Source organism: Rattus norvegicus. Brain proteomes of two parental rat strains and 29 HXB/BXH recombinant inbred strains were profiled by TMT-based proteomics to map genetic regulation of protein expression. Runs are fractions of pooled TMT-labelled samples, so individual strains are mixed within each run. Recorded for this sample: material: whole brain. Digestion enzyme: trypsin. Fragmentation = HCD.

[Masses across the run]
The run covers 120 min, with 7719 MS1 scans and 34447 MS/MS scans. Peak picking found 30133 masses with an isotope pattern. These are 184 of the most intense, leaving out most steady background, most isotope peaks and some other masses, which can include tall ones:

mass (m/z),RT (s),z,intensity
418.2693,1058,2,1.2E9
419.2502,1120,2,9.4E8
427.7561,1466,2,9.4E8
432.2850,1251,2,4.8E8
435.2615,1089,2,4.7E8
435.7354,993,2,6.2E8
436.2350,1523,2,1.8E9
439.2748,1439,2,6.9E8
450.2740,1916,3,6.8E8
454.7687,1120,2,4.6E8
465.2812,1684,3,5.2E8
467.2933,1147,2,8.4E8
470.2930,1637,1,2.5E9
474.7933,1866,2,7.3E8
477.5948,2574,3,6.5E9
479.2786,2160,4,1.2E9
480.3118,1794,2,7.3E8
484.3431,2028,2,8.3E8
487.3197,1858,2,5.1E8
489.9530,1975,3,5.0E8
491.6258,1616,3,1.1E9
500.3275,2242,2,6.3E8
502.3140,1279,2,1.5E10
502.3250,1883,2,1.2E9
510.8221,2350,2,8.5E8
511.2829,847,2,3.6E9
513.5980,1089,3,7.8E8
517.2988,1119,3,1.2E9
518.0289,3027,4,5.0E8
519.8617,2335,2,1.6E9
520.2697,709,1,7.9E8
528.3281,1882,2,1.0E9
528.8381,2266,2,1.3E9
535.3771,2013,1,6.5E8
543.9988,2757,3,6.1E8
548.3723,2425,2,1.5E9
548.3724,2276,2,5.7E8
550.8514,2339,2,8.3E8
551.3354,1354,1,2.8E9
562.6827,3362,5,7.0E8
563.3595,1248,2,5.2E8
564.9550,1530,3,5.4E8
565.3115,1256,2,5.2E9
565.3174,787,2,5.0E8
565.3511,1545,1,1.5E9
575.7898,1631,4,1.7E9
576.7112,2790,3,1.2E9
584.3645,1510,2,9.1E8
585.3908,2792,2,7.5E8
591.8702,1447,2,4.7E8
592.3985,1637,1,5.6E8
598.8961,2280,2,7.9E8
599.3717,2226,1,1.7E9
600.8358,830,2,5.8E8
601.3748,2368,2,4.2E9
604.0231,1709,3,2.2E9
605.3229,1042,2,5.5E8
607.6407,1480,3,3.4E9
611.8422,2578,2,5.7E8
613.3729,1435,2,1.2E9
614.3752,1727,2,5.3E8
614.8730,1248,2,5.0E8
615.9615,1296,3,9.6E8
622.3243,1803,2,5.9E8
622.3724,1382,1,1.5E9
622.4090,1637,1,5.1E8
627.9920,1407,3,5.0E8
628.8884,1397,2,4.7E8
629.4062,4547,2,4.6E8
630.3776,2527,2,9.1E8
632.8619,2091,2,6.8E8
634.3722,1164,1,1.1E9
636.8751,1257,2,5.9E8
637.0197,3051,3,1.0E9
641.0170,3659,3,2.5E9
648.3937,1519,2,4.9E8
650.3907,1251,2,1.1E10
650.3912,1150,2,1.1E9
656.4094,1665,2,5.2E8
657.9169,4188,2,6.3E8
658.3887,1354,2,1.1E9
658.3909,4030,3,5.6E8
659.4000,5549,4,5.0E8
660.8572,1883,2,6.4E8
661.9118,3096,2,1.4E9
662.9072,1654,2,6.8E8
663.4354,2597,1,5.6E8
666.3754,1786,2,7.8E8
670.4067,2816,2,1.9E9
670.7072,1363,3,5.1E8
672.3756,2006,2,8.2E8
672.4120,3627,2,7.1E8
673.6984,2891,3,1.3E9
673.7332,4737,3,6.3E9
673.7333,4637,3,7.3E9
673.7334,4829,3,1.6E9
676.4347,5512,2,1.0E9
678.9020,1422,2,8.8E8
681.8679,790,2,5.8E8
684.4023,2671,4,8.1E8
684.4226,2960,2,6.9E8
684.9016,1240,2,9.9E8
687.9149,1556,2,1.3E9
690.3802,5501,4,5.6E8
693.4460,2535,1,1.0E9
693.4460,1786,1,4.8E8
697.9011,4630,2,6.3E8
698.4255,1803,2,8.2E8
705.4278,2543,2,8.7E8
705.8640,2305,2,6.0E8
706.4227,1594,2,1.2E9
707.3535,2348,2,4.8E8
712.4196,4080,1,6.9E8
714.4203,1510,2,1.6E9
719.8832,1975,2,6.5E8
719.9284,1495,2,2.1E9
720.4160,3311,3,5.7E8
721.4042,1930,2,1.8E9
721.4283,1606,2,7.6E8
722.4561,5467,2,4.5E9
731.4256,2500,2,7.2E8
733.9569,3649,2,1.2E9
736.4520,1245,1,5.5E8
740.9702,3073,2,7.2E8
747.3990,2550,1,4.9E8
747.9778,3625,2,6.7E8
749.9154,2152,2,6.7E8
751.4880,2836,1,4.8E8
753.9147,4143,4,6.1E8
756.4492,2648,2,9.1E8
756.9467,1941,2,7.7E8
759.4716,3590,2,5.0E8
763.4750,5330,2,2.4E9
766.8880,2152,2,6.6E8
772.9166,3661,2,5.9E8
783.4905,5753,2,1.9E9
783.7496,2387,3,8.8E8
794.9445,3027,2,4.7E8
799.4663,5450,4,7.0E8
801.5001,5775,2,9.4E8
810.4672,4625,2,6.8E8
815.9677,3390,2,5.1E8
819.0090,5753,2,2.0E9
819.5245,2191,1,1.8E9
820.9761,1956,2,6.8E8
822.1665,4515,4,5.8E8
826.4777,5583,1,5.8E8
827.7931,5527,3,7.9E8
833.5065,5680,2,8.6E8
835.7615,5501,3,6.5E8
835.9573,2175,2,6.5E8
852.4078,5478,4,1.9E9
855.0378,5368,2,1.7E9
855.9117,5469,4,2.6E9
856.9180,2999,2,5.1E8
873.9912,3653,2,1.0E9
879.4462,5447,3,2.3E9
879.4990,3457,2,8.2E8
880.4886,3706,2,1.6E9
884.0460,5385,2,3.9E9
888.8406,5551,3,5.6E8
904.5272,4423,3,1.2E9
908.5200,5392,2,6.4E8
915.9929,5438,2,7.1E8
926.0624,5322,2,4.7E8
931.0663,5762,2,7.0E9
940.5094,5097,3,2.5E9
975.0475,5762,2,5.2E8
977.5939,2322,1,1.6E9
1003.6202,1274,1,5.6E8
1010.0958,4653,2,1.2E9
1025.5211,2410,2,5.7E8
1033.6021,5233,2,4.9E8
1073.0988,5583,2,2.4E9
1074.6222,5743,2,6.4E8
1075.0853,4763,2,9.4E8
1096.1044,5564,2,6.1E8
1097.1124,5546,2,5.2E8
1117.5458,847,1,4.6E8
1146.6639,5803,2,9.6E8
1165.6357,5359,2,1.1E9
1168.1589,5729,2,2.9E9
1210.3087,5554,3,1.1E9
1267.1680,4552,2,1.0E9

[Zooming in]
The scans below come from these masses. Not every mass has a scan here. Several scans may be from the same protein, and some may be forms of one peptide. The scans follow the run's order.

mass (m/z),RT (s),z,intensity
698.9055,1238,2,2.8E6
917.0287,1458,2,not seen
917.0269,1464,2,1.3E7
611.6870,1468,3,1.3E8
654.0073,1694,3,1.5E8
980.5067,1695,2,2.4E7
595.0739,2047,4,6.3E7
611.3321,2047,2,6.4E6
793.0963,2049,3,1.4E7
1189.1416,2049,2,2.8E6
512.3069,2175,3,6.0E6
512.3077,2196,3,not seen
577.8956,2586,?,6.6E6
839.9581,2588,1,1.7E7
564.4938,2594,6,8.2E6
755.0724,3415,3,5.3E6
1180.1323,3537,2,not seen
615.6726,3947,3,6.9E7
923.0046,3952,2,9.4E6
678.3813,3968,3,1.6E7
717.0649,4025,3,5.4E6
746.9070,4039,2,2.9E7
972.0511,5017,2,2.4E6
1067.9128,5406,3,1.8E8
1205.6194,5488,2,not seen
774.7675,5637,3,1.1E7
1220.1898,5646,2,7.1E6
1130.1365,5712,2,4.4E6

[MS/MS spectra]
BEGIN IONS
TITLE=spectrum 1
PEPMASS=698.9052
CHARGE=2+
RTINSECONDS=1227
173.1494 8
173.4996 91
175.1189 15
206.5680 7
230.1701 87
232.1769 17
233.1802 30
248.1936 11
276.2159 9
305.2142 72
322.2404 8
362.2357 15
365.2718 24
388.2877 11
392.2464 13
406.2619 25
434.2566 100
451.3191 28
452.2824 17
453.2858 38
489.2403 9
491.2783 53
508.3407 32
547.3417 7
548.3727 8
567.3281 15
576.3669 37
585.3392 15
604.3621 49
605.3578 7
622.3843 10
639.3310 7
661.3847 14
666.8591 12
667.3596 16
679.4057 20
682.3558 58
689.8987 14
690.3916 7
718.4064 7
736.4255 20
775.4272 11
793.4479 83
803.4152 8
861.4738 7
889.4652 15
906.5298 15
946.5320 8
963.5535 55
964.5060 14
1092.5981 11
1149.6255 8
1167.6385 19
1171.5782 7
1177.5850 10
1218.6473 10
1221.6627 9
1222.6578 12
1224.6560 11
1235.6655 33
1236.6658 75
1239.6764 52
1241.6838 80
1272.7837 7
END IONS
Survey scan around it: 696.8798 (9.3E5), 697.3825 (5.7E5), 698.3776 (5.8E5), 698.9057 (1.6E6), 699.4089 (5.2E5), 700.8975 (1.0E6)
Assigned peaks: 451.3191 is y1 +K[TMTpro]; 508.3407 is y2 +G; 622.3843 is y3 +N; 679.4057 is y4 +G; 736.4255 is y5 +G; 793.4479 is y6 +G; 906.5298 is y7 +I; 963.5535 is y8 +G; 434.2566 is b1 +[TMTpro]-E; 491.2783 is b2 +G; 604.3621 is b3 +I; 661.3847 is b4 +G; 718.4064 is b5 +G; 775.4272 is b6 +G; 889.4652 is b7 +N; 605.3578 is y3-NH3; 946.5320 is y8-NH3; 406.2619 is a1; 576.3669 is a3; 861.4738 is a7; 689.8987 is prec-H2O++; 690.3916 is prec-NH3++; 305.2142 is tag ion
Possible peptides:
1) [TMTpro]-EGIGGGNGK[TMTpro] 99%

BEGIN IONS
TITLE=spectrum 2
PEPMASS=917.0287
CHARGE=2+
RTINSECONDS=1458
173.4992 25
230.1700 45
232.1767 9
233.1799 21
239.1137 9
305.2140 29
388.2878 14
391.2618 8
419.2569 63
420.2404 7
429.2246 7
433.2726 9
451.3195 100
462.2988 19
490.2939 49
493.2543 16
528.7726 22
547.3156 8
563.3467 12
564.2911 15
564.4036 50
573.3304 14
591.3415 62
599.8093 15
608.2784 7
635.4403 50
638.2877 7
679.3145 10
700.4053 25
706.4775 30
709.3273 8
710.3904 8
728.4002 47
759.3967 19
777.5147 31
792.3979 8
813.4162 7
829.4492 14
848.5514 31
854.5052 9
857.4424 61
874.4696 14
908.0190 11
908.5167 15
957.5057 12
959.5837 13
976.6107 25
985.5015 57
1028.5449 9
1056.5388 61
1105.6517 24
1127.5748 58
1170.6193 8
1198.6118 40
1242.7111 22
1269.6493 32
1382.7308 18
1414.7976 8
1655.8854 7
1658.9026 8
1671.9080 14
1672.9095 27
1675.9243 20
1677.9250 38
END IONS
Assigned peaks: 451.3195 is y1 +K[TMTpro]; 564.4036 is y2 +L; 635.4403 is y3 +A; 706.4775 is y4 +A; 777.5147 is y5 +A; 848.5514 is y6 +A; 976.6107 is y7 +Q; 1105.6517 is y8 +E; 1242.7111 is y9 +H; 1414.7976 is y11 +AT; 419.2569 is b1 +[TMTpro]-N; 490.2939 is b2 +A; 591.3415 is b3 +T; 728.4002 is b4 +H; 857.4424 is b5 +E; 985.5015 is b6 +Q; 493.2543 is b6++; 1056.5388 is b7 +A; 528.7726 is b7++; 1127.5748 is b8 +A; 564.2911 is b8++; 1198.6118 is b9 +A; 599.8093 is b9++; 1269.6493 is b10 +A; 1382.7308 is b11 +L; 959.5837 is y7-NH3; 573.3304 is b3-H2O; 710.3904 is b4-H2O; 391.2618 is a1; 462.2988 is a2; 563.3467 is a3; 700.4053 is a4; 829.4492 is a5; 957.5057 is a6; 1028.5449 is a7; 1170.6193 is a9; 908.0190 is prec-H2O++; 908.5167 is prec-NH3++; 239.1137 is int(TH); 305.2140 is tag ion
Possible peptides:
1) [TMTpro]-NATHEQAAAALK[TMTpro] 99%

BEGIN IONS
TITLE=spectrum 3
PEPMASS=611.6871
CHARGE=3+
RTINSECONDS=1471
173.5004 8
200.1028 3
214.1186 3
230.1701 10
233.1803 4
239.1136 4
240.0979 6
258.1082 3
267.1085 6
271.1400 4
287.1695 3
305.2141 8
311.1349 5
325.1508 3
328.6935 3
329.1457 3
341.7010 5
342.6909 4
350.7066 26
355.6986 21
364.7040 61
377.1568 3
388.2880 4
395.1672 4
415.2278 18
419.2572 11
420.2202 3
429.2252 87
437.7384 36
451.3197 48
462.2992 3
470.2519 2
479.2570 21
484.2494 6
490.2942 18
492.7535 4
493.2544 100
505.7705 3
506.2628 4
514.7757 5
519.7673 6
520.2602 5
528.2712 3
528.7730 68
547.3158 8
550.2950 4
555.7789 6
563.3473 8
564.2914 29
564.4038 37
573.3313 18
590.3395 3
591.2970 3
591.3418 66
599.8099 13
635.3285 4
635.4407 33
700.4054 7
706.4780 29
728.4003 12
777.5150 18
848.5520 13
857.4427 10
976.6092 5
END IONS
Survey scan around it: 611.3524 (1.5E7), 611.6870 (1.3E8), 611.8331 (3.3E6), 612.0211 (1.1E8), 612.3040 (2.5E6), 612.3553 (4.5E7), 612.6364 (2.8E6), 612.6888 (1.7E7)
The same neutral mass as scan 2, in a different charge state and at about the same time. Shared peaks include that scan's b9++, y1, y2, y3, y4, y5, y6 and y7.
Assigned peaks: 451.3197 is y1 +K[TMTpro]; 564.4038 is y2 +L; 635.4407 is y3 +A; 706.4780 is y4 +A; 777.5150 is y5 +A; 848.5520 is y6 +A; 976.6092 is y7 +Q; 419.2572 is b1 +[TMTpro]-N; 490.2942 is b2 +A; 591.3418 is b3 +T; 728.4003 is b4 +H; 364.7040 is b4++; 857.4427 is b5 +E; 429.2252 is b5++; 493.2544 is b6++ +Q; 528.7730 is b7++ +A; 564.2914 is b8++ +A; 599.8099 is b9++ +A; 635.3285 is b10++ +A; 573.3313 is b3-H2O; 355.6986 is b4-H2O++; 420.2202 is b5-H2O++; 484.2494 is b6-H2O++; 519.7673 is b7-H2O++; 520.2602 is b7-NH3++; 555.7789 is b8-NH3++; 591.2970 is b9-NH3++; 462.2992 is a2; 563.3473 is a3; 700.4054 is a4; 200.1028 is int(QA); 214.1186 is int(AAA); 239.1136 is int(TH); 240.0979 is int(EQ-H2O); 258.1082 is int(EQ); 267.1085 is int(HE); 271.1400 is int(QAA); 311.1349 is int(EQA-H2O); 329.1457 is int(EQA); 377.1568 is int(HEQ-H2O); 395.1672 is int(HEQ); 305.2141 is tag ion
Possible peptides:
1) [TMTpro]-NATHEQAAAALK[TMTpro] 99%

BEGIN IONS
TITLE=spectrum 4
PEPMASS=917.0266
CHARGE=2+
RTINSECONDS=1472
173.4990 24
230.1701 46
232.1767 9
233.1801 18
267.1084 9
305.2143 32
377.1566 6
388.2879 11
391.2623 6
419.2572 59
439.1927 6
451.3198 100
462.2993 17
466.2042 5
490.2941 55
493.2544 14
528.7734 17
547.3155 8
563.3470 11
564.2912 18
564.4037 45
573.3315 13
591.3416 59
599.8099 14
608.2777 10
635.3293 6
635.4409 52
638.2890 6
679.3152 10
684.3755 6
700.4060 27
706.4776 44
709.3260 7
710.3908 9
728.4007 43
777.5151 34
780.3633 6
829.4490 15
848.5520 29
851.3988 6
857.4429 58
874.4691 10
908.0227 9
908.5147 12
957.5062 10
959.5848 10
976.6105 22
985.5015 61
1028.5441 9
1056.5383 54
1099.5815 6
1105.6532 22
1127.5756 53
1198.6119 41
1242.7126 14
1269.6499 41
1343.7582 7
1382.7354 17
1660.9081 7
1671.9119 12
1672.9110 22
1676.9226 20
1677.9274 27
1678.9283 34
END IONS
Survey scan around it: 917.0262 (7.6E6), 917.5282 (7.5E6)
The same neutral mass as scan 3, at another charge and at about the same time. Recurring here: that scan's b10++, y1, y2, y3, y4, y5, y6 and y7.
Assigned peaks: 451.3198 is y1 +K[TMTpro]; 564.4037 is y2 +L; 635.4409 is y3 +A; 706.4776 is y4 +A; 777.5151 is y5 +A; 848.5520 is y6 +A; 976.6105 is y7 +Q; 1105.6532 is y8 +E; 1242.7126 is y9 +H; 1343.7582 is y10 +T; 419.2572 is b1 +[TMTpro]-N; 490.2941 is b2 +A; 591.3416 is b3 +T; 728.4007 is b4 +H; 857.4429 is b5 +E; 985.5015 is b6 +Q; 493.2544 is b6++; 1056.5383 is b7 +A; 528.7734 is b7++; 1127.5756 is b8 +A; 564.2912 is b8++; 1198.6119 is b9 +A; 599.8099 is b9++; 1269.6499 is b10 +A; 635.3293 is b10++; 1382.7354 is b11 +L; 959.5848 is y7-NH3; 573.3315 is b3-H2O; 710.3908 is b4-H2O; 391.2623 is a1; 462.2993 is a2; 563.3470 is a3; 700.4060 is a4; 829.4490 is a5; 957.5062 is a6; 1028.5441 is a7; 1099.5815 is a8; 908.0227 is prec-H2O++; 908.5147 is prec-NH3++; 267.1084 is int(HE); 439.1927 is int(ATHE); 466.2042 is int(HEQA); 305.2143 is tag ion
Possible peptides:
1) [TMTpro]-NATHEQAAAALK[TMTpro] 99%

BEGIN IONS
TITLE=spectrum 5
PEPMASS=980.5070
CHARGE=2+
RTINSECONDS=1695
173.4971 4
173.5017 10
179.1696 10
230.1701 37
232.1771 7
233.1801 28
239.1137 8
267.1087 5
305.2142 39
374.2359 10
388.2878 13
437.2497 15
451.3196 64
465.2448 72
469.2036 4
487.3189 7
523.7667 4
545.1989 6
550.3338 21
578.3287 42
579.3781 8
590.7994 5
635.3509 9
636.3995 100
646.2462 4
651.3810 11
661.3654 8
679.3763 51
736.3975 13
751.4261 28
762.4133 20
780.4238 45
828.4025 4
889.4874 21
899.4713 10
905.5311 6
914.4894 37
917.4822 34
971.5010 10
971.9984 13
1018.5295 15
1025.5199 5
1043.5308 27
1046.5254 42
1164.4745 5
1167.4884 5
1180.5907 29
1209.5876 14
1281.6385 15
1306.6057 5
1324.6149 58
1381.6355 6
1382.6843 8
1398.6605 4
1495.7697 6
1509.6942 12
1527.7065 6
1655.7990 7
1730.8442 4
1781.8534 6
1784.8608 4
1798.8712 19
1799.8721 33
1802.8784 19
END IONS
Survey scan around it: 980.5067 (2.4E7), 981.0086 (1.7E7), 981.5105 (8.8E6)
Assigned peaks: 451.3196 is y1 +K[TMTpro]; 579.3781 is y2 +Q; 636.3995 is y3 +G; 751.4261 is y4 +D; 914.4894 is y5 +Y; 1043.5308 is y6 +E; 1180.5907 is y7 +H; 590.7994 is y7++; 1281.6385 is y8 +T; 1382.6843 is y9 +T; 1495.7697 is y10 +L; 465.2448 is b1 +[TMTpro]-C[Carbamidomethyl]; 578.3287 is b2 +L; 679.3763 is b3 +T; 780.4238 is b4 +T; 917.4822 is b5 +H; 1046.5254 is b6 +E; 523.7667 is b6++; 1209.5876 is b7 +Y; 1324.6149 is b8 +D; 1381.6355 is b9 +G; 1509.6942 is b10 +Q; 1025.5199 is y6-H2O; 661.3654 is b3-H2O; 762.4133 is b4-H2O; 899.4713 is b5-H2O; 1306.6057 is b8-H2O; 437.2497 is a1; 550.3338 is a2; 651.3810 is a3; 889.4874 is a5; 1018.5295 is a6; 971.5010 is prec-H2O++; 971.9984 is prec-NH3++; 239.1137 is int(TH); 267.1087 is int(HE); 469.2036 is int(TTHE); 545.1989 is int(HEYD); 305.2142 is tag ion
Possible peptides:
1) [TMTpro]-C[Carbamidomethyl]LTTHEYDGQK[TMTpro] 99%

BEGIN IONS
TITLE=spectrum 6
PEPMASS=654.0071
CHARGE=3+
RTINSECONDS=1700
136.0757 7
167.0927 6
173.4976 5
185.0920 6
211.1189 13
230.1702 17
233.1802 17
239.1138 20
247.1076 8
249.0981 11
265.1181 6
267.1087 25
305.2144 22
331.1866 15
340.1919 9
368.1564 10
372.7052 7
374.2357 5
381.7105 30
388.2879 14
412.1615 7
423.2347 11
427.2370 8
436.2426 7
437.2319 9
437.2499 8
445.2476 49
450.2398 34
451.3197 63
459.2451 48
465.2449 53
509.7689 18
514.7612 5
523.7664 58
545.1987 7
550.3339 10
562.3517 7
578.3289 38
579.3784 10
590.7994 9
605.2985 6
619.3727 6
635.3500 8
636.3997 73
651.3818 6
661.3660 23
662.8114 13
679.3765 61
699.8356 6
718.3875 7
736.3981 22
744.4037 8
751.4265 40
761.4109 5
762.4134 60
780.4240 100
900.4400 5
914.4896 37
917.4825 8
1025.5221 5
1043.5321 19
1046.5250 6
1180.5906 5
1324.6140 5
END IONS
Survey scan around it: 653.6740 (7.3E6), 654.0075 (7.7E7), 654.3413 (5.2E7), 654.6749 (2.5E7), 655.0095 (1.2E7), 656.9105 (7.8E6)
Same neutral mass as scan 5, in a different charge state and at about the same time. The peaks in common include scan 5's y1, y2, y3, y4, y5, y6, y7 and y7++.
Assigned peaks: 451.3197 is y1 +K[TMTpro]; 579.3784 is y2 +Q; 636.3997 is y3 +G; 751.4265 is y4 +D; 914.4896 is y5 +Y; 1043.5321 is y6 +E; 1180.5906 is y7 +H; 590.7994 is y7++; 465.2449 is b1 +[TMTpro]-C[Carbamidomethyl]; 578.3289 is b2 +L; 679.3765 is b3 +T; 780.4240 is b4 +T; 917.4825 is b5 +H; 459.2451 is b5++; 1046.5250 is b6 +E; 523.7664 is b6++; 605.2985 is b7++ +Y; 1324.6140 is b8 +D; 662.8114 is b8++; 562.3517 is y2-NH3; 619.3727 is y3-NH3; 1025.5221 is y6-H2O; 661.3660 is b3-H2O; 762.4134 is b4-H2O; 450.2398 is b5-H2O++; 514.7612 is b6-H2O++; 437.2499 is a1; 550.3339 is a2; 651.3818 is a3; 211.1189 is int(TH-CO); 239.1138 is int(TH); 249.0981 is int(HE-H2O); 267.1087 is int(HE); 368.1564 is int(THE); 545.1987 is int(HEYD); 136.0757 is immonium Y; 305.2144 is tag ion
Possible peptides:
1) [TMTpro]-C[Carbamidomethyl]LTTHEYDGQK[TMTpro] 99%

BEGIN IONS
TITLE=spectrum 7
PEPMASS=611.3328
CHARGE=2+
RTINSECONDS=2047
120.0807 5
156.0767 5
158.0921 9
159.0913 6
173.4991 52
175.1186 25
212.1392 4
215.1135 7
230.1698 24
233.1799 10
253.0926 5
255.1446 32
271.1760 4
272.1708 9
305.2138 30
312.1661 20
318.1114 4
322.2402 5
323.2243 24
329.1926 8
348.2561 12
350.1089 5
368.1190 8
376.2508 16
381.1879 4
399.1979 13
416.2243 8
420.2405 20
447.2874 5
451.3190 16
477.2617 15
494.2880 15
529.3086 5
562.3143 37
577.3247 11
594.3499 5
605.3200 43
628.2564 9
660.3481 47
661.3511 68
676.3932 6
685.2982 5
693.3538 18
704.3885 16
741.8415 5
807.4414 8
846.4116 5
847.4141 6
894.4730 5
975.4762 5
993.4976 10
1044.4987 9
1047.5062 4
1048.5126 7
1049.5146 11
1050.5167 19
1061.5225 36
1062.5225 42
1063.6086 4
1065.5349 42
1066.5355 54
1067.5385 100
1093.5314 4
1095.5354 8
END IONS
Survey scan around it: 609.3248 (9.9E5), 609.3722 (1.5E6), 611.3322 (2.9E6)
Assigned peaks: 175.1186 is y1 +R; 272.1708 is y2 +P; 329.1926 is y3 +G; 416.2243 is y4 +S; 529.3086 is y5 +L; 660.3481 is y6 +M; 846.4116 is y8 +AD; 376.2508 is b1 +[TMTpro]-A; 447.2874 is b2 +A; 562.3143 is b3 +D; 693.3538 is b4 +M; 158.0921 is y1-NH3; 255.1446 is y2-NH3; 312.1661 is y3-NH3; 399.1979 is y4-NH3; 348.2561 is a1; 318.1114 is int(ADM); 305.2138 is tag ion
Possible peptides:
1) [TMTpro]-AADMLSGPR 99%

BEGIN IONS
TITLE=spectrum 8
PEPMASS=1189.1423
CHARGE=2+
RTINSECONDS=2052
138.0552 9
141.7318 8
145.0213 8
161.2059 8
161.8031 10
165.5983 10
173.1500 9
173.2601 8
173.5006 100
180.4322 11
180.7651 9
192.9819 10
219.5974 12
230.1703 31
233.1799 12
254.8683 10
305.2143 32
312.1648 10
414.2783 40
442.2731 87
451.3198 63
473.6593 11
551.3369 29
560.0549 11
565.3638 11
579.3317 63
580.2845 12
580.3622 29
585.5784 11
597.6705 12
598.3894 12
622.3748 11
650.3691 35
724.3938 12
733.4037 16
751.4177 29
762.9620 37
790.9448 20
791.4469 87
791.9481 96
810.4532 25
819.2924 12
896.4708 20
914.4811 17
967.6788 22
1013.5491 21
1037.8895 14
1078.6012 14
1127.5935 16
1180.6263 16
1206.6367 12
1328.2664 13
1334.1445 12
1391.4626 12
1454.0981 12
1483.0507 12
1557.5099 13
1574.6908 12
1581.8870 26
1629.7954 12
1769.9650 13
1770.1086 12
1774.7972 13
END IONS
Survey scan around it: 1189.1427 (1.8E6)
Assigned peaks: 451.3198 is y1 +K[TMTpro]; 580.3622 is y2 +E; 810.4532 is y4 +TE; 442.2731 is b1 +[TMTpro]-H; 579.3317 is b2 +H; 650.3691 is b3 +A; 751.4177 is b4 +T; 914.4811 is b5 +Y; 1013.5491 is b6 +V; 1127.5935 is b7 +N; 733.4037 is b4-H2O; 896.4708 is b5-H2O; 414.2783 is a1; 551.3369 is a2; 622.3748 is a3; 1180.6263 is prec-NH3++; 305.2143 is tag ion
Possible peptides:
1) [TMTpro]-HHATYVNNLNVTEEK[TMTpro] 99%

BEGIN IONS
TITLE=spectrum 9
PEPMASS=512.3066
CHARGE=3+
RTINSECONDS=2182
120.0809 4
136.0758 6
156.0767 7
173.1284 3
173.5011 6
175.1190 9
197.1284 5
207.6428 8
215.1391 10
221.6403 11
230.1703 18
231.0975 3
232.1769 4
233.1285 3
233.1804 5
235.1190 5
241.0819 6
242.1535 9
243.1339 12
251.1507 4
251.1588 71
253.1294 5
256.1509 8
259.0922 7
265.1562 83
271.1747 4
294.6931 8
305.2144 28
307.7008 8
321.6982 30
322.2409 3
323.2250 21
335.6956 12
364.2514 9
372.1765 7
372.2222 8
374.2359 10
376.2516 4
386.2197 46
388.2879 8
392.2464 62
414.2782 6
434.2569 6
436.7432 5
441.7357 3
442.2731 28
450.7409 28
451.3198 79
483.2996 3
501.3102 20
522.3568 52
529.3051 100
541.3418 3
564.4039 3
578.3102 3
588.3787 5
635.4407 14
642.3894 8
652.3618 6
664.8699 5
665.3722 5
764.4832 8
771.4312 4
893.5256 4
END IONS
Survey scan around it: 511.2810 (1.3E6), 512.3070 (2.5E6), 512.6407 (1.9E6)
Assigned peaks: 451.3198 is y1 +K[TMTpro]; 522.3568 is y2 +A; 635.4407 is y3 +L; 764.4832 is y4 +E; 893.5256 is y5 +E; 392.2464 is b1 +[TMTpro]-S; 529.3051 is b2 +H; 265.1562 is b2++; 642.3894 is b3 +L; 321.6982 is b3++; 771.4312 is b4 +E; 386.2197 is b4++; 450.7409 is b5++ +E; 374.2359 is y4-NH3++; 256.1509 is b2-H2O++; 441.7357 is b5-H2O++; 364.2514 is a1; 501.3102 is a2; 215.1391 is int(LE-CO); 231.0975 is int(EE-CO); 241.0819 is int(EE-H2O); 243.1339 is int(LE); 251.1507 is int(HL); 259.0922 is int(EE); 372.1765 is int(LEE); 305.2144 is tag ion
Possible peptides:
1) [TMTpro]-SHLEELAK[TMTpro] 99%

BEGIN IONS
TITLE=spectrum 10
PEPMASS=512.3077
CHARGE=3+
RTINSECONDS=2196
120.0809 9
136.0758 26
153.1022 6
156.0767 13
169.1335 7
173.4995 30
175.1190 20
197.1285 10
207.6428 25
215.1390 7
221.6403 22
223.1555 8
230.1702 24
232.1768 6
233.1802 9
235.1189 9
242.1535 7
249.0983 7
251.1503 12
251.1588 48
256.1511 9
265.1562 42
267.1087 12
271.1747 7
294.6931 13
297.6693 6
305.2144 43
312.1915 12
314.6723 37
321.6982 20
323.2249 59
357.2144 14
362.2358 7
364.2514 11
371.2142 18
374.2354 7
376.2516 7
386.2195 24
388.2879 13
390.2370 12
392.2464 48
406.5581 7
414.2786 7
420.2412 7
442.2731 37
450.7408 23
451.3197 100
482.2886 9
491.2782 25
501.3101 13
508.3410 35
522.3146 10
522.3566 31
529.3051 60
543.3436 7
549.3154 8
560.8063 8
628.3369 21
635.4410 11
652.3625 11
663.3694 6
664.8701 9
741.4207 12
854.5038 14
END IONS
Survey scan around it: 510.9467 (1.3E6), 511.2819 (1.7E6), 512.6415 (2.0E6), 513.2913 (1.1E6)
The same precursor as scan 9 and at about the same time. The peaks in common include scan 9's b2, b2++, b3++, b4++, b5++, y1, y2 and y3.
Assigned peaks: 451.3197 is y1 +K[TMTpro]; 522.3566 is y2 +A; 635.4410 is y3 +L; 392.2464 is b1 +[TMTpro]-S; 529.3051 is b2 +H; 265.1562 is b2++; 321.6982 is b3++ +L; 386.2195 is b4++ +E; 450.7408 is b5++ +E; 374.2354 is y4-NH3++; 256.1511 is b2-H2O++; 364.2514 is a1; 501.3101 is a2; 305.2144 is tag ion
Possible peptides:
1) [TMTpro]-SHLEELAK[TMTpro] 99%

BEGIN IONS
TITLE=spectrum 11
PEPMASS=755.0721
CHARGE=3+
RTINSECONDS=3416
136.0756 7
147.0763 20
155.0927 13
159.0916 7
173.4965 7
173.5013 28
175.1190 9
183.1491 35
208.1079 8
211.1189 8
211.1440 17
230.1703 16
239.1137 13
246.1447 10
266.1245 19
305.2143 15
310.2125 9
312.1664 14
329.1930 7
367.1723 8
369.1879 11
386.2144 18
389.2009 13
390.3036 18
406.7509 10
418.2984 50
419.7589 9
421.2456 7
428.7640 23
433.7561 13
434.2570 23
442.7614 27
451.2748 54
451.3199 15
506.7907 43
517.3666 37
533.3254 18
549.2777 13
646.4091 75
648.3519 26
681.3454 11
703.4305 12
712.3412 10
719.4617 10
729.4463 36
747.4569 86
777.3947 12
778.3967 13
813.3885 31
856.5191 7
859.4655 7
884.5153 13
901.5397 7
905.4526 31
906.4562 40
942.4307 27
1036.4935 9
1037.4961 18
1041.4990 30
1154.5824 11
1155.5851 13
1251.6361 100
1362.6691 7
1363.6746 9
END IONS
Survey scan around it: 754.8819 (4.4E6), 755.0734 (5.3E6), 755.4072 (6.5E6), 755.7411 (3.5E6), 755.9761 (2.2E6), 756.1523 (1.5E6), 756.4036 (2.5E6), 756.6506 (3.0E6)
Assigned peaks: 175.1190 is y1 +R; 329.1930 is y3 +PG; 386.2144 is y4 +G; 549.2777 is y5 +Y; 712.3412 is y6 +Y; 813.3885 is y7 +T; 942.4307 is y8 +E; 1041.4990 is y9 +V; 1154.5824 is y10 +I; 1251.6361 is y11 +P; 418.2984 is b1 +[TMTpro]-I; 517.3666 is b2 +V; 646.4091 is b3 +E; 747.4569 is b4 +T; 884.5153 is b5 +H; 442.7614 is b5++; 506.7907 is b6++ +Q; 312.1664 is y3-NH3; 369.1879 is y4-NH3; 1362.6691 is y12-NH3; 681.3454 is y12-H2O++; 729.4463 is b4-H2O; 433.7561 is b5-H2O++; 390.3036 is a1; 719.4617 is a4; 856.5191 is a5; 183.1491 is int(PI-CO); 211.1189 is int(TH-CO); 211.1440 is int(PI); 239.1137 is int(TH); 266.1245 is int(HQ); 310.2125 is int(PIV); 367.1723 is int(THQ); 136.0756 is immonium Y; 305.2143 is tag ion; 1155.5851 is y10 13C; 1363.6746 is y12-NH3 13C
Possible peptides:
1) [TMTpro]-IVETHQPIVETYYGPGR 99%

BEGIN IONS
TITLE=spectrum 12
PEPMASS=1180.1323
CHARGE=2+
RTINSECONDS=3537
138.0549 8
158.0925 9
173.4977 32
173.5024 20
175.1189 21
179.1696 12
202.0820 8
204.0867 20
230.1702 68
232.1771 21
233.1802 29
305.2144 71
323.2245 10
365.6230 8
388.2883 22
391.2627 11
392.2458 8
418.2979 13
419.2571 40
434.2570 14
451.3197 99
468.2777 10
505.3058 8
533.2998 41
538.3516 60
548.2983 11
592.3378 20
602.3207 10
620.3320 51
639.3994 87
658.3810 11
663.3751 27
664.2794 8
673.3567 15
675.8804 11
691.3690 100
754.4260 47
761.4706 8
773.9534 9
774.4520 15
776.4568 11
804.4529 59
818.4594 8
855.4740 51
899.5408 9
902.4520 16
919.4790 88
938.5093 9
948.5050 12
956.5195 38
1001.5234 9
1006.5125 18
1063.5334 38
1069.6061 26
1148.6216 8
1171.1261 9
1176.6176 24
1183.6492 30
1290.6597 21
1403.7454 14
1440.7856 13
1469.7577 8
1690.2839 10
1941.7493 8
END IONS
Assigned peaks: 451.3197 is y1 +K[TMTpro]; 538.3516 is y2 +S; 639.3994 is y3 +T; 754.4260 is y4 +D; 855.4740 is y5 +T; 956.5195 is y6 +T; 1069.6061 is y7 +L; 1183.6492 is y8 +N; 1440.7856 is y11 +SGI; 419.2571 is b1 +[TMTpro]-N; 533.2998 is b2 +N; 620.3320 is b3 +S; 691.3690 is b4 +A; 804.4529 is b5 +I; 919.4790 is b6 +D; 1006.5125 is b7 +S; 1063.5334 is b8 +G; 1176.6176 is b9 +I; 1290.6597 is b10 +N; 1403.7454 is b11 +L; 938.5093 is y6-H2O; 602.3207 is b3-H2O; 673.3567 is b4-H2O; 902.4520 is b6-NH3; 391.2627 is a1; 505.3058 is a2; 663.3751 is a4; 776.4568 is a5; 1148.6216 is a9; 1171.1261 is prec-H2O++; 202.0820 is int(NS); 305.2144 is tag ion
Possible peptides:
1) [TMTpro]-NNSAIDSGINLTTDTSK[TMTpro] 99%

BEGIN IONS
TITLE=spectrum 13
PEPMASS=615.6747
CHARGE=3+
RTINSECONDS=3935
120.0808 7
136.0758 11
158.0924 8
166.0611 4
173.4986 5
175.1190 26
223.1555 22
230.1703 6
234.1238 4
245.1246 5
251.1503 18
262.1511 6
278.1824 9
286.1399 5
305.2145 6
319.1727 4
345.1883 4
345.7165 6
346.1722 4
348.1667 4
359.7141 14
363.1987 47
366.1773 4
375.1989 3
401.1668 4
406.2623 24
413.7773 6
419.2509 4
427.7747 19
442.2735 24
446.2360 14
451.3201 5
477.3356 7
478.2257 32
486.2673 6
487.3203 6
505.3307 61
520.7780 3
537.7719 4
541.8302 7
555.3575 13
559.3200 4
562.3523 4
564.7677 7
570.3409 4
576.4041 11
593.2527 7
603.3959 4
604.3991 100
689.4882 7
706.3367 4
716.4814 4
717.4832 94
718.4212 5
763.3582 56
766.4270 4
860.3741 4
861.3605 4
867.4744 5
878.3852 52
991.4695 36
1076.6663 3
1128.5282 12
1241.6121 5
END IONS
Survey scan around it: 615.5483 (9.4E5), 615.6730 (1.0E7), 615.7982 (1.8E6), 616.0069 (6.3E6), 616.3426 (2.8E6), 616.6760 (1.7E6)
Assigned peaks: 175.1190 is y1 +R; 262.1511 is y2 +S; 363.1987 is y3 +T; 478.2257 is y4 +D; 593.2527 is y5 +D; 706.3367 is y6 +L; 763.3582 is y7 +G; 878.3852 is y8 +D; 991.4695 is y9 +I; 1128.5282 is y10 +H; 564.7677 is y10++; 1241.6121 is y11 +L; 406.2623 is b1 +[TMTpro]-T; 505.3307 is b2 +V; 604.3991 is b3 +V; 717.4832 is b4 +L; 427.7747 is b5++ +H; 541.8302 is b7++ +ID; 570.3409 is b8++ +G; 158.0924 is y1-NH3; 245.1246 is y2-NH3; 345.1883 is y3-H2O; 346.1722 is y3-NH3; 860.3741 is y8-H2O; 861.3605 is y8-NH3; 487.3203 is b2-H2O; 477.3356 is a2; 576.4041 is a3; 689.4882 is a4; 223.1555 is int(LH-CO); 251.1503 is int(LH); 286.1399 is int(IDG); 366.1773 is int(HID); 401.1668 is int(DGLD); 305.2145 is tag ion
Possible peptides:
1) [TMTpro]-TVVLHIDGLDDTSR 99%

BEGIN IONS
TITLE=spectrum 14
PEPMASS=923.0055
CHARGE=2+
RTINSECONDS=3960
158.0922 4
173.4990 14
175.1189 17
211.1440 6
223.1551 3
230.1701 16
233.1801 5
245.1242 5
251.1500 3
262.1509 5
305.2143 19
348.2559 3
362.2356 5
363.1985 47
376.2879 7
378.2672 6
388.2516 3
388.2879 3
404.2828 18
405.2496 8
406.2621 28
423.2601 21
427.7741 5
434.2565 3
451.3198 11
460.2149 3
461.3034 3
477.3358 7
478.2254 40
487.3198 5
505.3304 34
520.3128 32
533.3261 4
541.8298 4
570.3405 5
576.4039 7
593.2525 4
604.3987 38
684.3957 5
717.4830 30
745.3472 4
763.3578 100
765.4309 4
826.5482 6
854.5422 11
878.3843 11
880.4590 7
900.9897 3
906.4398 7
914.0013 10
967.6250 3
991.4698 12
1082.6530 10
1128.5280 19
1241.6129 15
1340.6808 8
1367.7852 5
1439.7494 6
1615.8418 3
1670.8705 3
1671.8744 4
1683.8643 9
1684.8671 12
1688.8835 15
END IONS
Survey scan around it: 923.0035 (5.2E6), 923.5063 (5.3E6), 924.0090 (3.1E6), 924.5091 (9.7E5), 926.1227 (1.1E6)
Same neutral mass as scan 13, at another charge and at about the same time. The peaks in common include scan 13's y3, y4, y5, y7, y8, y9, y10 and y11.
Assigned peaks: 175.1189 is y1 +R; 262.1509 is y2 +S; 363.1985 is y3 +T; 478.2254 is y4 +D; 593.2525 is y5 +D; 763.3578 is y7 +GL; 878.3843 is y8 +D; 991.4698 is y9 +I; 1128.5280 is y10 +H; 1241.6129 is y11 +L; 1340.6808 is y12 +V; 1439.7494 is y13 +V; 406.2621 is b1 +[TMTpro]-T; 505.3304 is b2 +V; 604.3987 is b3 +V; 717.4830 is b4 +L; 854.5422 is b5 +H; 967.6250 is b6 +I; 1082.6530 is b7 +D; 541.8298 is b7++; 570.3405 is b8++ +G; 1367.7852 is b10 +LD; 684.3957 is b10++; 158.0922 is y1-NH3; 245.1242 is y2-NH3; 460.2149 is y4-H2O; 745.3472 is y7-H2O; 487.3198 is b2-H2O; 378.2672 is a1; 477.3358 is a2; 576.4039 is a3; 826.5482 is a5; 914.0013 is prec-H2O++; 223.1551 is int(LH-CO); 251.1500 is int(LH); 305.2143 is tag ion
Possible peptides:
1) [TMTpro]-TVVLHIDGLDDTSR 99%

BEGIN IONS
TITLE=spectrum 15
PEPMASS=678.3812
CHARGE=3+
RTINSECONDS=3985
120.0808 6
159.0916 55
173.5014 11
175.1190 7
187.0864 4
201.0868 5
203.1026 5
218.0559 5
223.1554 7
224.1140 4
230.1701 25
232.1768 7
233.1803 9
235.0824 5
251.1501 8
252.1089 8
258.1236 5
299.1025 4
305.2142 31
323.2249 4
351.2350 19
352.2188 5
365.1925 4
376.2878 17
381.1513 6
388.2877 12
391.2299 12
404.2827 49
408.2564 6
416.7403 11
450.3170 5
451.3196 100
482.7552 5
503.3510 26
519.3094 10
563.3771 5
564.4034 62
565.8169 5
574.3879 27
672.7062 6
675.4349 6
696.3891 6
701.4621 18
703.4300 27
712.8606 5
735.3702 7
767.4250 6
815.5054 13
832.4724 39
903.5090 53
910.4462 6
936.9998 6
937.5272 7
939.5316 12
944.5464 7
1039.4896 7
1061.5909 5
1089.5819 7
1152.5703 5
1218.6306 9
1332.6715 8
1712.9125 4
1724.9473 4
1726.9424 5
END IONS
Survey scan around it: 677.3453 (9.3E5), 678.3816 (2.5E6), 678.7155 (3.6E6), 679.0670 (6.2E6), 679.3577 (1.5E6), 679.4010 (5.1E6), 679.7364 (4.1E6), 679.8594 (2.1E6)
Assigned peaks: 451.3196 is y1 +K[TMTpro]; 564.4034 is y2 +L; 701.4621 is y3 +H; 351.2350 is y3++; 815.5054 is y4 +N; 408.2564 is y4++; 944.5464 is y5 +E; 565.8169 is y6++ +W; 404.2827 is b1 +[TMTpro]-V; 503.3510 is b2 +V; 574.3879 is b3 +A; 703.4300 is b4 +E; 832.4724 is b5 +E; 903.5090 is b6 +A; 1089.5819 is b7 +W; 1218.6306 is b8 +E; 1332.6715 is b9 +N; 735.3702 is b10++ +H; 376.2878 is a1; 675.4349 is a4; 1061.5909 is a7; 672.7062 is prec-NH3+++; 201.0868 is int(AE); 223.1554 is int(HL-CO); 224.1140 is int(NH-CO); 251.1501 is int(HL); 252.1089 is int(NH); 258.1236 is int(AW); 365.1925 is int(NHL); 381.1513 is int(ENH); 159.0916 is immonium W; 305.2142 is tag ion
Possible peptides:
1) [TMTpro]-VVAEEAWENHLK[TMTpro] 99%

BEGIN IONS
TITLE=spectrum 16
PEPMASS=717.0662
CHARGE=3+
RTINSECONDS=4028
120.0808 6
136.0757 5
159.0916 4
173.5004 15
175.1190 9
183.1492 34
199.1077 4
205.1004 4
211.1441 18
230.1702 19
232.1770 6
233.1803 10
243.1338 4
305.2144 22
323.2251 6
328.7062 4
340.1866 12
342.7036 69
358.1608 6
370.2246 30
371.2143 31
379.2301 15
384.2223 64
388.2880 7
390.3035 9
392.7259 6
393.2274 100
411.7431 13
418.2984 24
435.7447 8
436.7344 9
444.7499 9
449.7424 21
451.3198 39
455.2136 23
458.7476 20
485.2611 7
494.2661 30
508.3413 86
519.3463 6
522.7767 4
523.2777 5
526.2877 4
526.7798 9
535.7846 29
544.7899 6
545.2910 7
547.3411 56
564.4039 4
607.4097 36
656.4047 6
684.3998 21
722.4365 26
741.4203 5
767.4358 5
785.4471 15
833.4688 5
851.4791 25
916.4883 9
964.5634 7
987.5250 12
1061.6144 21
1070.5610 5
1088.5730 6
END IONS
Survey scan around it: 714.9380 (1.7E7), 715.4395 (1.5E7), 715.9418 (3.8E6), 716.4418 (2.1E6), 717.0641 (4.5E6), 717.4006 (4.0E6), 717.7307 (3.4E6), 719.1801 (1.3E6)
Assigned peaks: 451.3198 is y1 +K[TMTpro]; 508.3413 is y2 +G; 607.4097 is y3 +V; 722.4365 is y4 +D; 851.4791 is y5 +E; 964.5634 is y6 +L; 1061.6144 is y7 +P; 418.2984 is b1 +[TMTpro]-I; 547.3411 is b2 +E; 684.3998 is b3 +H; 342.7036 is b3++; 785.4471 is b4 +T; 393.2274 is b4++; 916.4883 is b5 +M; 458.7476 is b5++; 987.5250 is b6 +A; 494.2661 is b6++; 1088.5730 is b7 +T; 544.7899 is b7++; 833.4688 is y5-H2O; 767.4358 is b4-H2O; 384.2223 is b4-H2O++; 449.7424 is b5-H2O++; 485.2611 is b6-H2O++; 1070.5610 is b7-H2O; 535.7846 is b7-H2O++; 390.3035 is a1; 519.3463 is a2; 656.4047 is a3; 183.1492 is int(PL-CO); 199.1077 is int(TP); 211.1441 is int(PL); 243.1338 is int(LE); 340.1866 is int(PLE); 358.1608 is int(LED); 455.2136 is int(PLED); 305.2144 is tag ion; 545.2910 is b7++ 13C
Possible peptides:
1) [TMTpro]-IEHTMATPLEDVGK[TMTpro] 99%

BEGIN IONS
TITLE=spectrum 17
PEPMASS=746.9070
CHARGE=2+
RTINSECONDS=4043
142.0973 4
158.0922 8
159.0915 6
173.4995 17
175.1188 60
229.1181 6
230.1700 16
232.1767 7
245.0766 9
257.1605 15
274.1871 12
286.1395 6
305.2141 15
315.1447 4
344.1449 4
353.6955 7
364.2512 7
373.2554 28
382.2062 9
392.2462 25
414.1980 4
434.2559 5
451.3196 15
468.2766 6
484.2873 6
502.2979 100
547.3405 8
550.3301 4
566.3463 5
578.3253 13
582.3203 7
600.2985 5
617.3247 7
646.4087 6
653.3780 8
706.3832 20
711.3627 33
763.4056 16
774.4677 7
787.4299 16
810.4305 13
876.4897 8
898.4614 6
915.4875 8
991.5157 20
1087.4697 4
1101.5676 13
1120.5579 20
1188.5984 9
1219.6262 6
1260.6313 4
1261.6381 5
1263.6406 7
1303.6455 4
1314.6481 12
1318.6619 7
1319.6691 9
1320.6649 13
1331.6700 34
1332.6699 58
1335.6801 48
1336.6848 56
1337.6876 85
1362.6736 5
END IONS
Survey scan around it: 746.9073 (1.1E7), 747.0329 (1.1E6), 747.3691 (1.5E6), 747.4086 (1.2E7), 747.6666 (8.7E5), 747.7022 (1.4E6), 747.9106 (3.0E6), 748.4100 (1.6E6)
Assigned peaks: 175.1188 is y1 +R; 274.1871 is y2 +V; 373.2554 is y3 +V; 502.2979 is y4 +E; 617.3247 is y5 +D; 787.4299 is y7 +GL; 915.4875 is y8 +Q; 1101.5676 is y9 +W; 392.2462 is b1 +[TMTpro]-S; 578.3253 is b2 +W; 706.3832 is b3 +Q; 763.4056 is b4 +G; 876.4897 is b5 +L; 991.5157 is b6 +D; 1120.5579 is b7 +E; 1219.6262 is b8 +V; 158.0922 is y1-NH3; 257.1605 is y2-NH3; 484.2873 is y4-H2O; 600.2985 is y5-NH3; 898.4614 is y8-NH3; 364.2512 is a1; 550.3301 is a2; 229.1181 is int(LD); 245.0766 is int(DE); 286.1395 is int(GLD); 315.1447 is int(WQ); 344.1449 is int(DEV); 414.1980 is int(QGLD); 159.0915 is immonium W; 305.2141 is tag ion
Possible peptides:
1) [TMTpro]-SWQGLDEVVR 99%

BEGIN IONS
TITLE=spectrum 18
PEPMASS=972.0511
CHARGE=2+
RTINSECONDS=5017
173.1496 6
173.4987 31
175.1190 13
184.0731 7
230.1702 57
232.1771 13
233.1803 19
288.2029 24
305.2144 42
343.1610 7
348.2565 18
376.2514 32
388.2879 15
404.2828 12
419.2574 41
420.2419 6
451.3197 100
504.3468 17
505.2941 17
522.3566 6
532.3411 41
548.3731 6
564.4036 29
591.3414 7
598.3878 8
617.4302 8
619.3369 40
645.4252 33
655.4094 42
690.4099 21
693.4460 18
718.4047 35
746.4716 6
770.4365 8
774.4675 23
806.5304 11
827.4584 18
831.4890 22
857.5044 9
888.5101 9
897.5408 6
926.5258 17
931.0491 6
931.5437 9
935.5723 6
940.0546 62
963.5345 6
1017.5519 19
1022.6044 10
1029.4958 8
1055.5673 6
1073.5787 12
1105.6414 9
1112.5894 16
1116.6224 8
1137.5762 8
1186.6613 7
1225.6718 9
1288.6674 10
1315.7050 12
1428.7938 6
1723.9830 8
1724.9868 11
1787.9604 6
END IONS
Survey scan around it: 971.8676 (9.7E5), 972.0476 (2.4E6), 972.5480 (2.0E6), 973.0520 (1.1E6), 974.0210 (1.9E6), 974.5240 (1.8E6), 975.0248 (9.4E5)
Assigned peaks: 451.3197 is y1 +K[TMTpro]; 564.4036 is y2 +I; 693.4460 is y3 +E; 806.5304 is y4 +L; 935.5723 is y5 +E; 1022.6044 is y6 +S; 419.2574 is b1 +[TMTpro]-N; 532.3411 is b2 +L; 645.4252 is b3 +I; 774.4675 is b4 +E; 1137.5762 is b7 +M[Oxidation]SE; 1105.6414 is y7-CH4SO; 857.5044 is b5-CH4SO; 1073.5787 is b7-CH4SO; 1186.6613 is b8-CH4SO; 1315.7050 is b9-CH4SO; 1428.7938 is b10-CH4SO; 504.3468 is a2; 617.4302 is a3; 746.4716 is a4; 940.0546 is prec-CH4SO++; 963.5345 is prec-NH3++; 305.2144 is tag ion
Possible peptides:
1) [TMTpro]-NLIEM[Oxidation]SELEIK[TMTpro] 99%

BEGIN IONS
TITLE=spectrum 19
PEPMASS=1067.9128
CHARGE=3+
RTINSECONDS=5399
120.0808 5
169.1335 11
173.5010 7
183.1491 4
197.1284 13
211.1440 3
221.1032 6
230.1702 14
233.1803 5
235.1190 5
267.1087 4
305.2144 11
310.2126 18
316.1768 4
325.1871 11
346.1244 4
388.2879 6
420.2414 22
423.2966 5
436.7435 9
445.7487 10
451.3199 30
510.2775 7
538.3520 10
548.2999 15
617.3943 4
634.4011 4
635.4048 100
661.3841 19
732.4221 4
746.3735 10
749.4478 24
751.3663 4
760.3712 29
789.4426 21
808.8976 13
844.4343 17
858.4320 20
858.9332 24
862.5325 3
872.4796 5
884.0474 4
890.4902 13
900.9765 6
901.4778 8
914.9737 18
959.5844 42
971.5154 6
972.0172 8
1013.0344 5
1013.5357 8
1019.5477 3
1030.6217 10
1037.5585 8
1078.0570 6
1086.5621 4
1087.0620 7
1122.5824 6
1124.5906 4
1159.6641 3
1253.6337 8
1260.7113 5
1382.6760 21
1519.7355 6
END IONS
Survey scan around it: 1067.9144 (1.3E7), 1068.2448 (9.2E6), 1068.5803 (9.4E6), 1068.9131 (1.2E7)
Assigned peaks: 451.3199 is y1 +K[TMTpro]; 538.3520 is y2 +S; 635.4048 is y3 +P; 749.4478 is y4 +N; 862.5325 is y5 +L; 959.5844 is y6 +P; 1030.6217 is y7 +A; 1159.6641 is y8 +E; 1260.7113 is y9 +T; 420.2414 is b1 +[TMTpro]-D; 548.2999 is b2 +Q; 661.3841 is b3 +L; 789.4426 is b4 +Q; 890.4902 is b5 +T; 1037.5585 is b6 +F; 1124.5906 is b7 +S; 1253.6337 is b8 +E; 1382.6760 is b9 +E; 1519.7355 is b10 +H; 760.3712 is b10++; 808.8976 is b11++ +P; 858.4320 is b12++ +V; 914.9737 is b13++ +L; 971.5154 is b14++ +L; 1086.5621 is b16++ +TE; 617.3943 is y3-H2O; 732.4221 is y4-NH3; 872.4796 is b5-H2O; 1019.5477 is b6-H2O; 751.3663 is b10-H2O++; 1013.0344 is b15-H2O++; 1013.5357 is b15-NH3++; 1078.0570 is b16-NH3++; 169.1335 is int(PV-CO); 183.1491 is int(PL-CO); 197.1284 is int(PV); 211.1440 is int(PL); 235.1190 is int(HP); 267.1087 is int(EH); 310.2126 is int(PVL); 325.1871 is int(PLN); 346.1244 is int(SEE); 423.2966 is int(PVLL); 120.0808 is immonium F; 305.2144 is tag ion; 858.9332 is b12++ 13C; 972.0172 is b14++ 13C; 1087.0620 is b16++ 13C
Possible peptides:
1) [TMTpro]-DQLQTFSEEHPVLLTEAPLNPSK[TMTpro] 99%

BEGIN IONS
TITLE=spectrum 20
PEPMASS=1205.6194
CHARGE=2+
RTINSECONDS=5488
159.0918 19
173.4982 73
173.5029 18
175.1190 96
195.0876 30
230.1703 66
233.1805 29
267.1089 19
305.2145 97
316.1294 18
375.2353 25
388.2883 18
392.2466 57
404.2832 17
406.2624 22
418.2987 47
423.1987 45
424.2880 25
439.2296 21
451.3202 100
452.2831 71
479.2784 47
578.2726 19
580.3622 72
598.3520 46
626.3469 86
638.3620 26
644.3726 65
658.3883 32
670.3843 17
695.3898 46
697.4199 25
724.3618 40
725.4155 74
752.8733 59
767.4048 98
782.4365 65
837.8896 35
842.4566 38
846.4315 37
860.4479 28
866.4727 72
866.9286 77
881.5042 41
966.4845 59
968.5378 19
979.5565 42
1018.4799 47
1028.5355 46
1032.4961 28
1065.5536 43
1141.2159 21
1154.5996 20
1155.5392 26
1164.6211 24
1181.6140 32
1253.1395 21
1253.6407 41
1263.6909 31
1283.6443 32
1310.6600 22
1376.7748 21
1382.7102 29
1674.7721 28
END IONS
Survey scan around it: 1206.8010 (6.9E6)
Assigned peaks: 451.3202 is y1 +K[TMTpro]; 580.3622 is y2 +E; 695.3898 is y3 +D; 842.4566 is y4 +F; 1028.5355 is y5 +W; 966.4845 is y14++; 392.2466 is b1 +[TMTpro]-S; 479.2784 is b2 +S; 626.3469 is b3 +F; 725.4155 is b4 +V; 782.4365 is b5 +G; 881.5042 is b6 +V; 968.5378 is b7 +S; 1154.5996 is b9 +GE; 1283.6443 is b10 +E; 1382.7102 is b11 +V; 598.3520 is a3; 697.4199 is a4; 159.0918 is immonium W; 305.2145 is tag ion
Possible peptides:
1) [TMTpro]-SSFVGVSGEEVWFDEK[TMTpro] 99%

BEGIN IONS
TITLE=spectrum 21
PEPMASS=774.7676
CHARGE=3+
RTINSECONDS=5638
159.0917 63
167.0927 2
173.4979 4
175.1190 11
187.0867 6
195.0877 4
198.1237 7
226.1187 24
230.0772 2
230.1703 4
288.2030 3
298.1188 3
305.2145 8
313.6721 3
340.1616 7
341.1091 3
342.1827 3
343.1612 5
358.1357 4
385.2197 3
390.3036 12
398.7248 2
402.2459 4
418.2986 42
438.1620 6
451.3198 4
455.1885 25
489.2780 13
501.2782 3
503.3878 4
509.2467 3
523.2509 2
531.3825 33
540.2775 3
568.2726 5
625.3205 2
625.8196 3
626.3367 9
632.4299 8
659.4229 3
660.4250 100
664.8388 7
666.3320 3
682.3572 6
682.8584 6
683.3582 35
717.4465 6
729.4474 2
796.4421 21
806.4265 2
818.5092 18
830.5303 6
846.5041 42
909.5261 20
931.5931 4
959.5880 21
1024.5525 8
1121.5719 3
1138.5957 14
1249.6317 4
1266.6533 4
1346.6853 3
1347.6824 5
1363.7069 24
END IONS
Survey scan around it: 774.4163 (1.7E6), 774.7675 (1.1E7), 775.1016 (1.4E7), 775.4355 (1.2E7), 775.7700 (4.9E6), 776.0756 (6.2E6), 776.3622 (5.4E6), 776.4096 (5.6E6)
Assigned peaks: 175.1190 is y1 +R; 288.2030 is y2 +I; 402.2459 is y3 +N; 489.2780 is y4 +S; 626.3367 is y5 +H; 313.6721 is y5++; 683.3582 is y6 +G; 342.1827 is y6++; 796.4421 is y7 +L; 398.7248 is y7++; 909.5261 is y8 +L; 1024.5525 is y9 +D; 1138.5957 is y10 +N; 1266.6533 is y11 +Q; 1363.7069 is y12 +P; 682.3572 is y12++; 418.2986 is b1 +[TMTpro]-L; 531.3825 is b2 +I; 660.4250 is b3 +E; 846.5041 is b4 +W; 959.5880 is b5 +L; 385.2197 is y3-NH3; 666.3320 is y6-NH3; 1121.5719 is y10-NH3; 1249.6317 is y11-NH3; 625.3205 is y11-NH3++; 1346.6853 is y12-NH3; 390.3036 is a1; 503.3878 is a2; 632.4299 is a3; 818.5092 is a4; 931.5931 is a5; 167.0927 is int(GH-CO); 195.0877 is int(GH); 198.1237 is int(PQ-CO); 226.1187 is int(PQ); 230.0772 is int(ND); 340.1616 is int(PQN); 343.1612 is int(NDL); 358.1357 is int(QND); 455.1885 is int(PQND); 568.2726 is int(PQNDL); 159.0917 is immonium W; 305.2145 is tag ion; 625.8196 is y11-NH3++ 13C; 682.8584 is y12++ 13C; 1347.6824 is y12-NH3 13C
Possible peptides:
1) [TMTpro]-LIEWLPQNDLLGHSNIR 99%

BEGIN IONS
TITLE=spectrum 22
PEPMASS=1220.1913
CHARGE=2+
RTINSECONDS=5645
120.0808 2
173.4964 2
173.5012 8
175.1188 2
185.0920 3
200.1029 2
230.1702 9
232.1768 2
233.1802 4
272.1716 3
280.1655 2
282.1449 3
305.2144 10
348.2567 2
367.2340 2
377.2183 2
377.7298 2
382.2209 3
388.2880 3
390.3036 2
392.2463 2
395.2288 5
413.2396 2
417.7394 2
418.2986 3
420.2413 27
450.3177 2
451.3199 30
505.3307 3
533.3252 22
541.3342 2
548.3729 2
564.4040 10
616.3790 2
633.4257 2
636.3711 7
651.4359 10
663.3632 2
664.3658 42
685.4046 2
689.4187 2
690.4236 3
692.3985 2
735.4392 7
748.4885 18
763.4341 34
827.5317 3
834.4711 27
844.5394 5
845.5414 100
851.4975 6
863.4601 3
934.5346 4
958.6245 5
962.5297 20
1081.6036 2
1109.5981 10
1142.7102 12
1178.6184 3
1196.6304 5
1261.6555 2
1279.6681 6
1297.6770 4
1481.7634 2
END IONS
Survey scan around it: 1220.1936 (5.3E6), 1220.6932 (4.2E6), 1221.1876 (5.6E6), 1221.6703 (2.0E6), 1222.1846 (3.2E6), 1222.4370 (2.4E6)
Assigned peaks: 451.3199 is y1 +K[TMTpro]; 564.4040 is y2 +L; 651.4359 is y3 +S; 748.4885 is y4 +P; 845.5414 is y5 +P; 958.6245 is y6 +L; 1142.7102 is y8 +PS; 420.2413 is b1 +[TMTpro]-D; 533.3252 is b2 +L; 664.3658 is b3 +M; 763.4341 is b4 +V; 834.4711 is b5 +A; 962.5297 is b6 +Q; 1109.5981 is b7 +F; 1196.6304 is b8 +S; 1297.6770 is b9 +T; 1481.7634 is b11 +PS; 633.4257 is y3-H2O; 827.5317 is y5-H2O; 1178.6184 is b8-H2O; 1279.6681 is b9-H2O; 392.2463 is a1; 505.3307 is a2; 636.3711 is a3; 735.4392 is a4; 934.5346 is a6; 1081.6036 is a7; 185.0920 is int(PS); 200.1029 is int(AQ); 282.1449 is int(PPS); 395.2288 is int(PSLP); 120.0808 is immonium F; 305.2144 is tag ion
Possible peptides:
1) [TMTpro]-DLMVAQFSTPSLPPSLK[TMTpro] 99%

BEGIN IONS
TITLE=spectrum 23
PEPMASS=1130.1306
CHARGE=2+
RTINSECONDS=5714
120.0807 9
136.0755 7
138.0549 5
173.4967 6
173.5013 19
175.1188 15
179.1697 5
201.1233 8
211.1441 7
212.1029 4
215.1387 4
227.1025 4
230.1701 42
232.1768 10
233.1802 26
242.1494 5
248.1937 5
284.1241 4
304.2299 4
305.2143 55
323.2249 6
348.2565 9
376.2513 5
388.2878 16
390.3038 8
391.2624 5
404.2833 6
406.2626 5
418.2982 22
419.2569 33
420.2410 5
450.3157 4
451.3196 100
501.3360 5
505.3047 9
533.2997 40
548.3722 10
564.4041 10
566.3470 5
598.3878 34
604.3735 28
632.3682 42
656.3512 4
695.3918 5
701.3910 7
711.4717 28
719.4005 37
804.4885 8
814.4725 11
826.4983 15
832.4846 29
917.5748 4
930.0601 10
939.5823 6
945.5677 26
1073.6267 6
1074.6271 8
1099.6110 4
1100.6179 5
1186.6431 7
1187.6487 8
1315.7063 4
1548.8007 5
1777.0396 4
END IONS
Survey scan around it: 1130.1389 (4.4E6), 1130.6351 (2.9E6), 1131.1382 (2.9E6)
Assigned peaks: 451.3196 is y1 +K[TMTpro]; 598.3878 is y2 +F; 711.4717 is y3 +L; 826.4983 is y4 +D; 939.5823 is y5 +I; 1099.6110 is y6 +C[Carbamidomethyl]; 1186.6431 is y7 +S; 419.2569 is b1 +[TMTpro]-N; 533.2997 is b2 +N; 632.3682 is b3 +V; 719.4005 is b4 +S; 832.4846 is b5 +L; 945.5677 is b6 +L; 1073.6267 is b7 +Q; 1548.8007 is b11; 701.3910 is b4-H2O; 814.4725 is b5-H2O; 391.2624 is a1; 505.3047 is a2; 604.3735 is a3; 804.4885 is a5; 917.5748 is a6; 201.1233 is int(SL); 242.1494 is int(LQ); 120.0807 is immonium F; 305.2143 is tag ion; 1074.6271 is b7 13C; 1100.6179 is y6 13C; 1187.6487 is y7 13C
Possible peptides:
1) [TMTpro]-NNVSLLQSC[Carbamidomethyl]IDLFK[TMTpro] 99%

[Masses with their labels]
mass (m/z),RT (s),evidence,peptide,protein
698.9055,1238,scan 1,[TMTpro]-EGIGGGNGK[TMTpro],Ddx42
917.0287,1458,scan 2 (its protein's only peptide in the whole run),[TMTpro]-NATHEQAAAALK[TMTpro],Dlg3 (rests on one peptide)
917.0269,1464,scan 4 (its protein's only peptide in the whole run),[TMTpro]-NATHEQAAAALK[TMTpro],Dlg3 (rests on one peptide)
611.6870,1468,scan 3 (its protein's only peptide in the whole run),[TMTpro]-NATHEQAAAALK[TMTpro],Dlg3 (rests on one peptide)
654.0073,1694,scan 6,[TMTpro]-C[Carbamidomethyl]LTTHEYDGQK[TMTpro],Blvrb
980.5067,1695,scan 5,[TMTpro]-C[Carbamidomethyl]LTTHEYDGQK[TMTpro],Blvrb
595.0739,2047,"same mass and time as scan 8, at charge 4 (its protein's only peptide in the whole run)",[TMTpro]-HHATYVNNLNVTEEK[TMTpro],Sod2 (rests on one peptide)
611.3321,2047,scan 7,[TMTpro]-AADMLSGPR,Aldh4a1
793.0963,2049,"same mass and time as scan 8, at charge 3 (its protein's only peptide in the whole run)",[TMTpro]-HHATYVNNLNVTEEK[TMTpro],Sod2 (rests on one peptide)
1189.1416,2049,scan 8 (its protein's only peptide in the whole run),[TMTpro]-HHATYVNNLNVTEEK[TMTpro],Sod2 (rests on one peptide)
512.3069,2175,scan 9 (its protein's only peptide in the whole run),[TMTpro]-SHLEELAK[TMTpro],Eif2ak4 (rests on one peptide)
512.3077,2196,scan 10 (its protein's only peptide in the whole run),[TMTpro]-SHLEELAK[TMTpro],Eif2ak4 (rests on one peptide)
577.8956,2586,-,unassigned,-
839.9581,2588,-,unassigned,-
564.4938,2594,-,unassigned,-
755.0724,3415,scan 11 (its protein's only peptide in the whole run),[TMTpro]-IVETHQPIVETYYGPGR,Cog4 (rests on one peptide)
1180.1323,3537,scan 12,[TMTpro]-NNSAIDSGINLTTDTSK[TMTpro],Atp2b2
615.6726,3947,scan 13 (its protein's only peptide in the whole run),[TMTpro]-TVVLHIDGLDDTSR,Armc1 (rests on one peptide)
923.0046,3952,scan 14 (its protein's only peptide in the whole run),[TMTpro]-TVVLHIDGLDDTSR,Armc1 (rests on one peptide)
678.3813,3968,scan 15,[TMTpro]-VVAEEAWENHLK[TMTpro],Usp15
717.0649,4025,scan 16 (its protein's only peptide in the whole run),[TMTpro]-IEHTMATPLEDVGK[TMTpro],Mettl22 (rests on one peptide)
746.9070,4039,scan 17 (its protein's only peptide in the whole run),[TMTpro]-SWQGLDEVVR,Vps33b (rests on one peptide)
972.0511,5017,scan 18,[TMTpro]-NLIEM[Oxidation]SELEIK[TMTpro],Snx5
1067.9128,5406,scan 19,[TMTpro]-DQLQTFSEEHPVLLTEAPLNPSK[TMTpro],Actr1b
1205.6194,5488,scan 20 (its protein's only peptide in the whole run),[TMTpro]-SSFVGVSGEEVWFDEK[TMTpro],Grm1 (rests on one peptide)
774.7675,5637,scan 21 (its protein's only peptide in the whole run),[TMTpro]-LIEWLPQNDLLGHSNIR,Ugt8 (rests on one peptide)
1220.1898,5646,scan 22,[TMTpro]-DLMVAQFSTPSLPPSLK[TMTpro],Apeh
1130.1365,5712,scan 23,[TMTpro]-NNVSLLQSC[Carbamidomethyl]IDLFK[TMTpro],Snx5

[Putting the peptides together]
- Scans 18 and 23: 2 peptides of Sorting nexin-5 (Snx5, B1H267). These scans cover residues 375-385 and 389-402 of its 404 residues.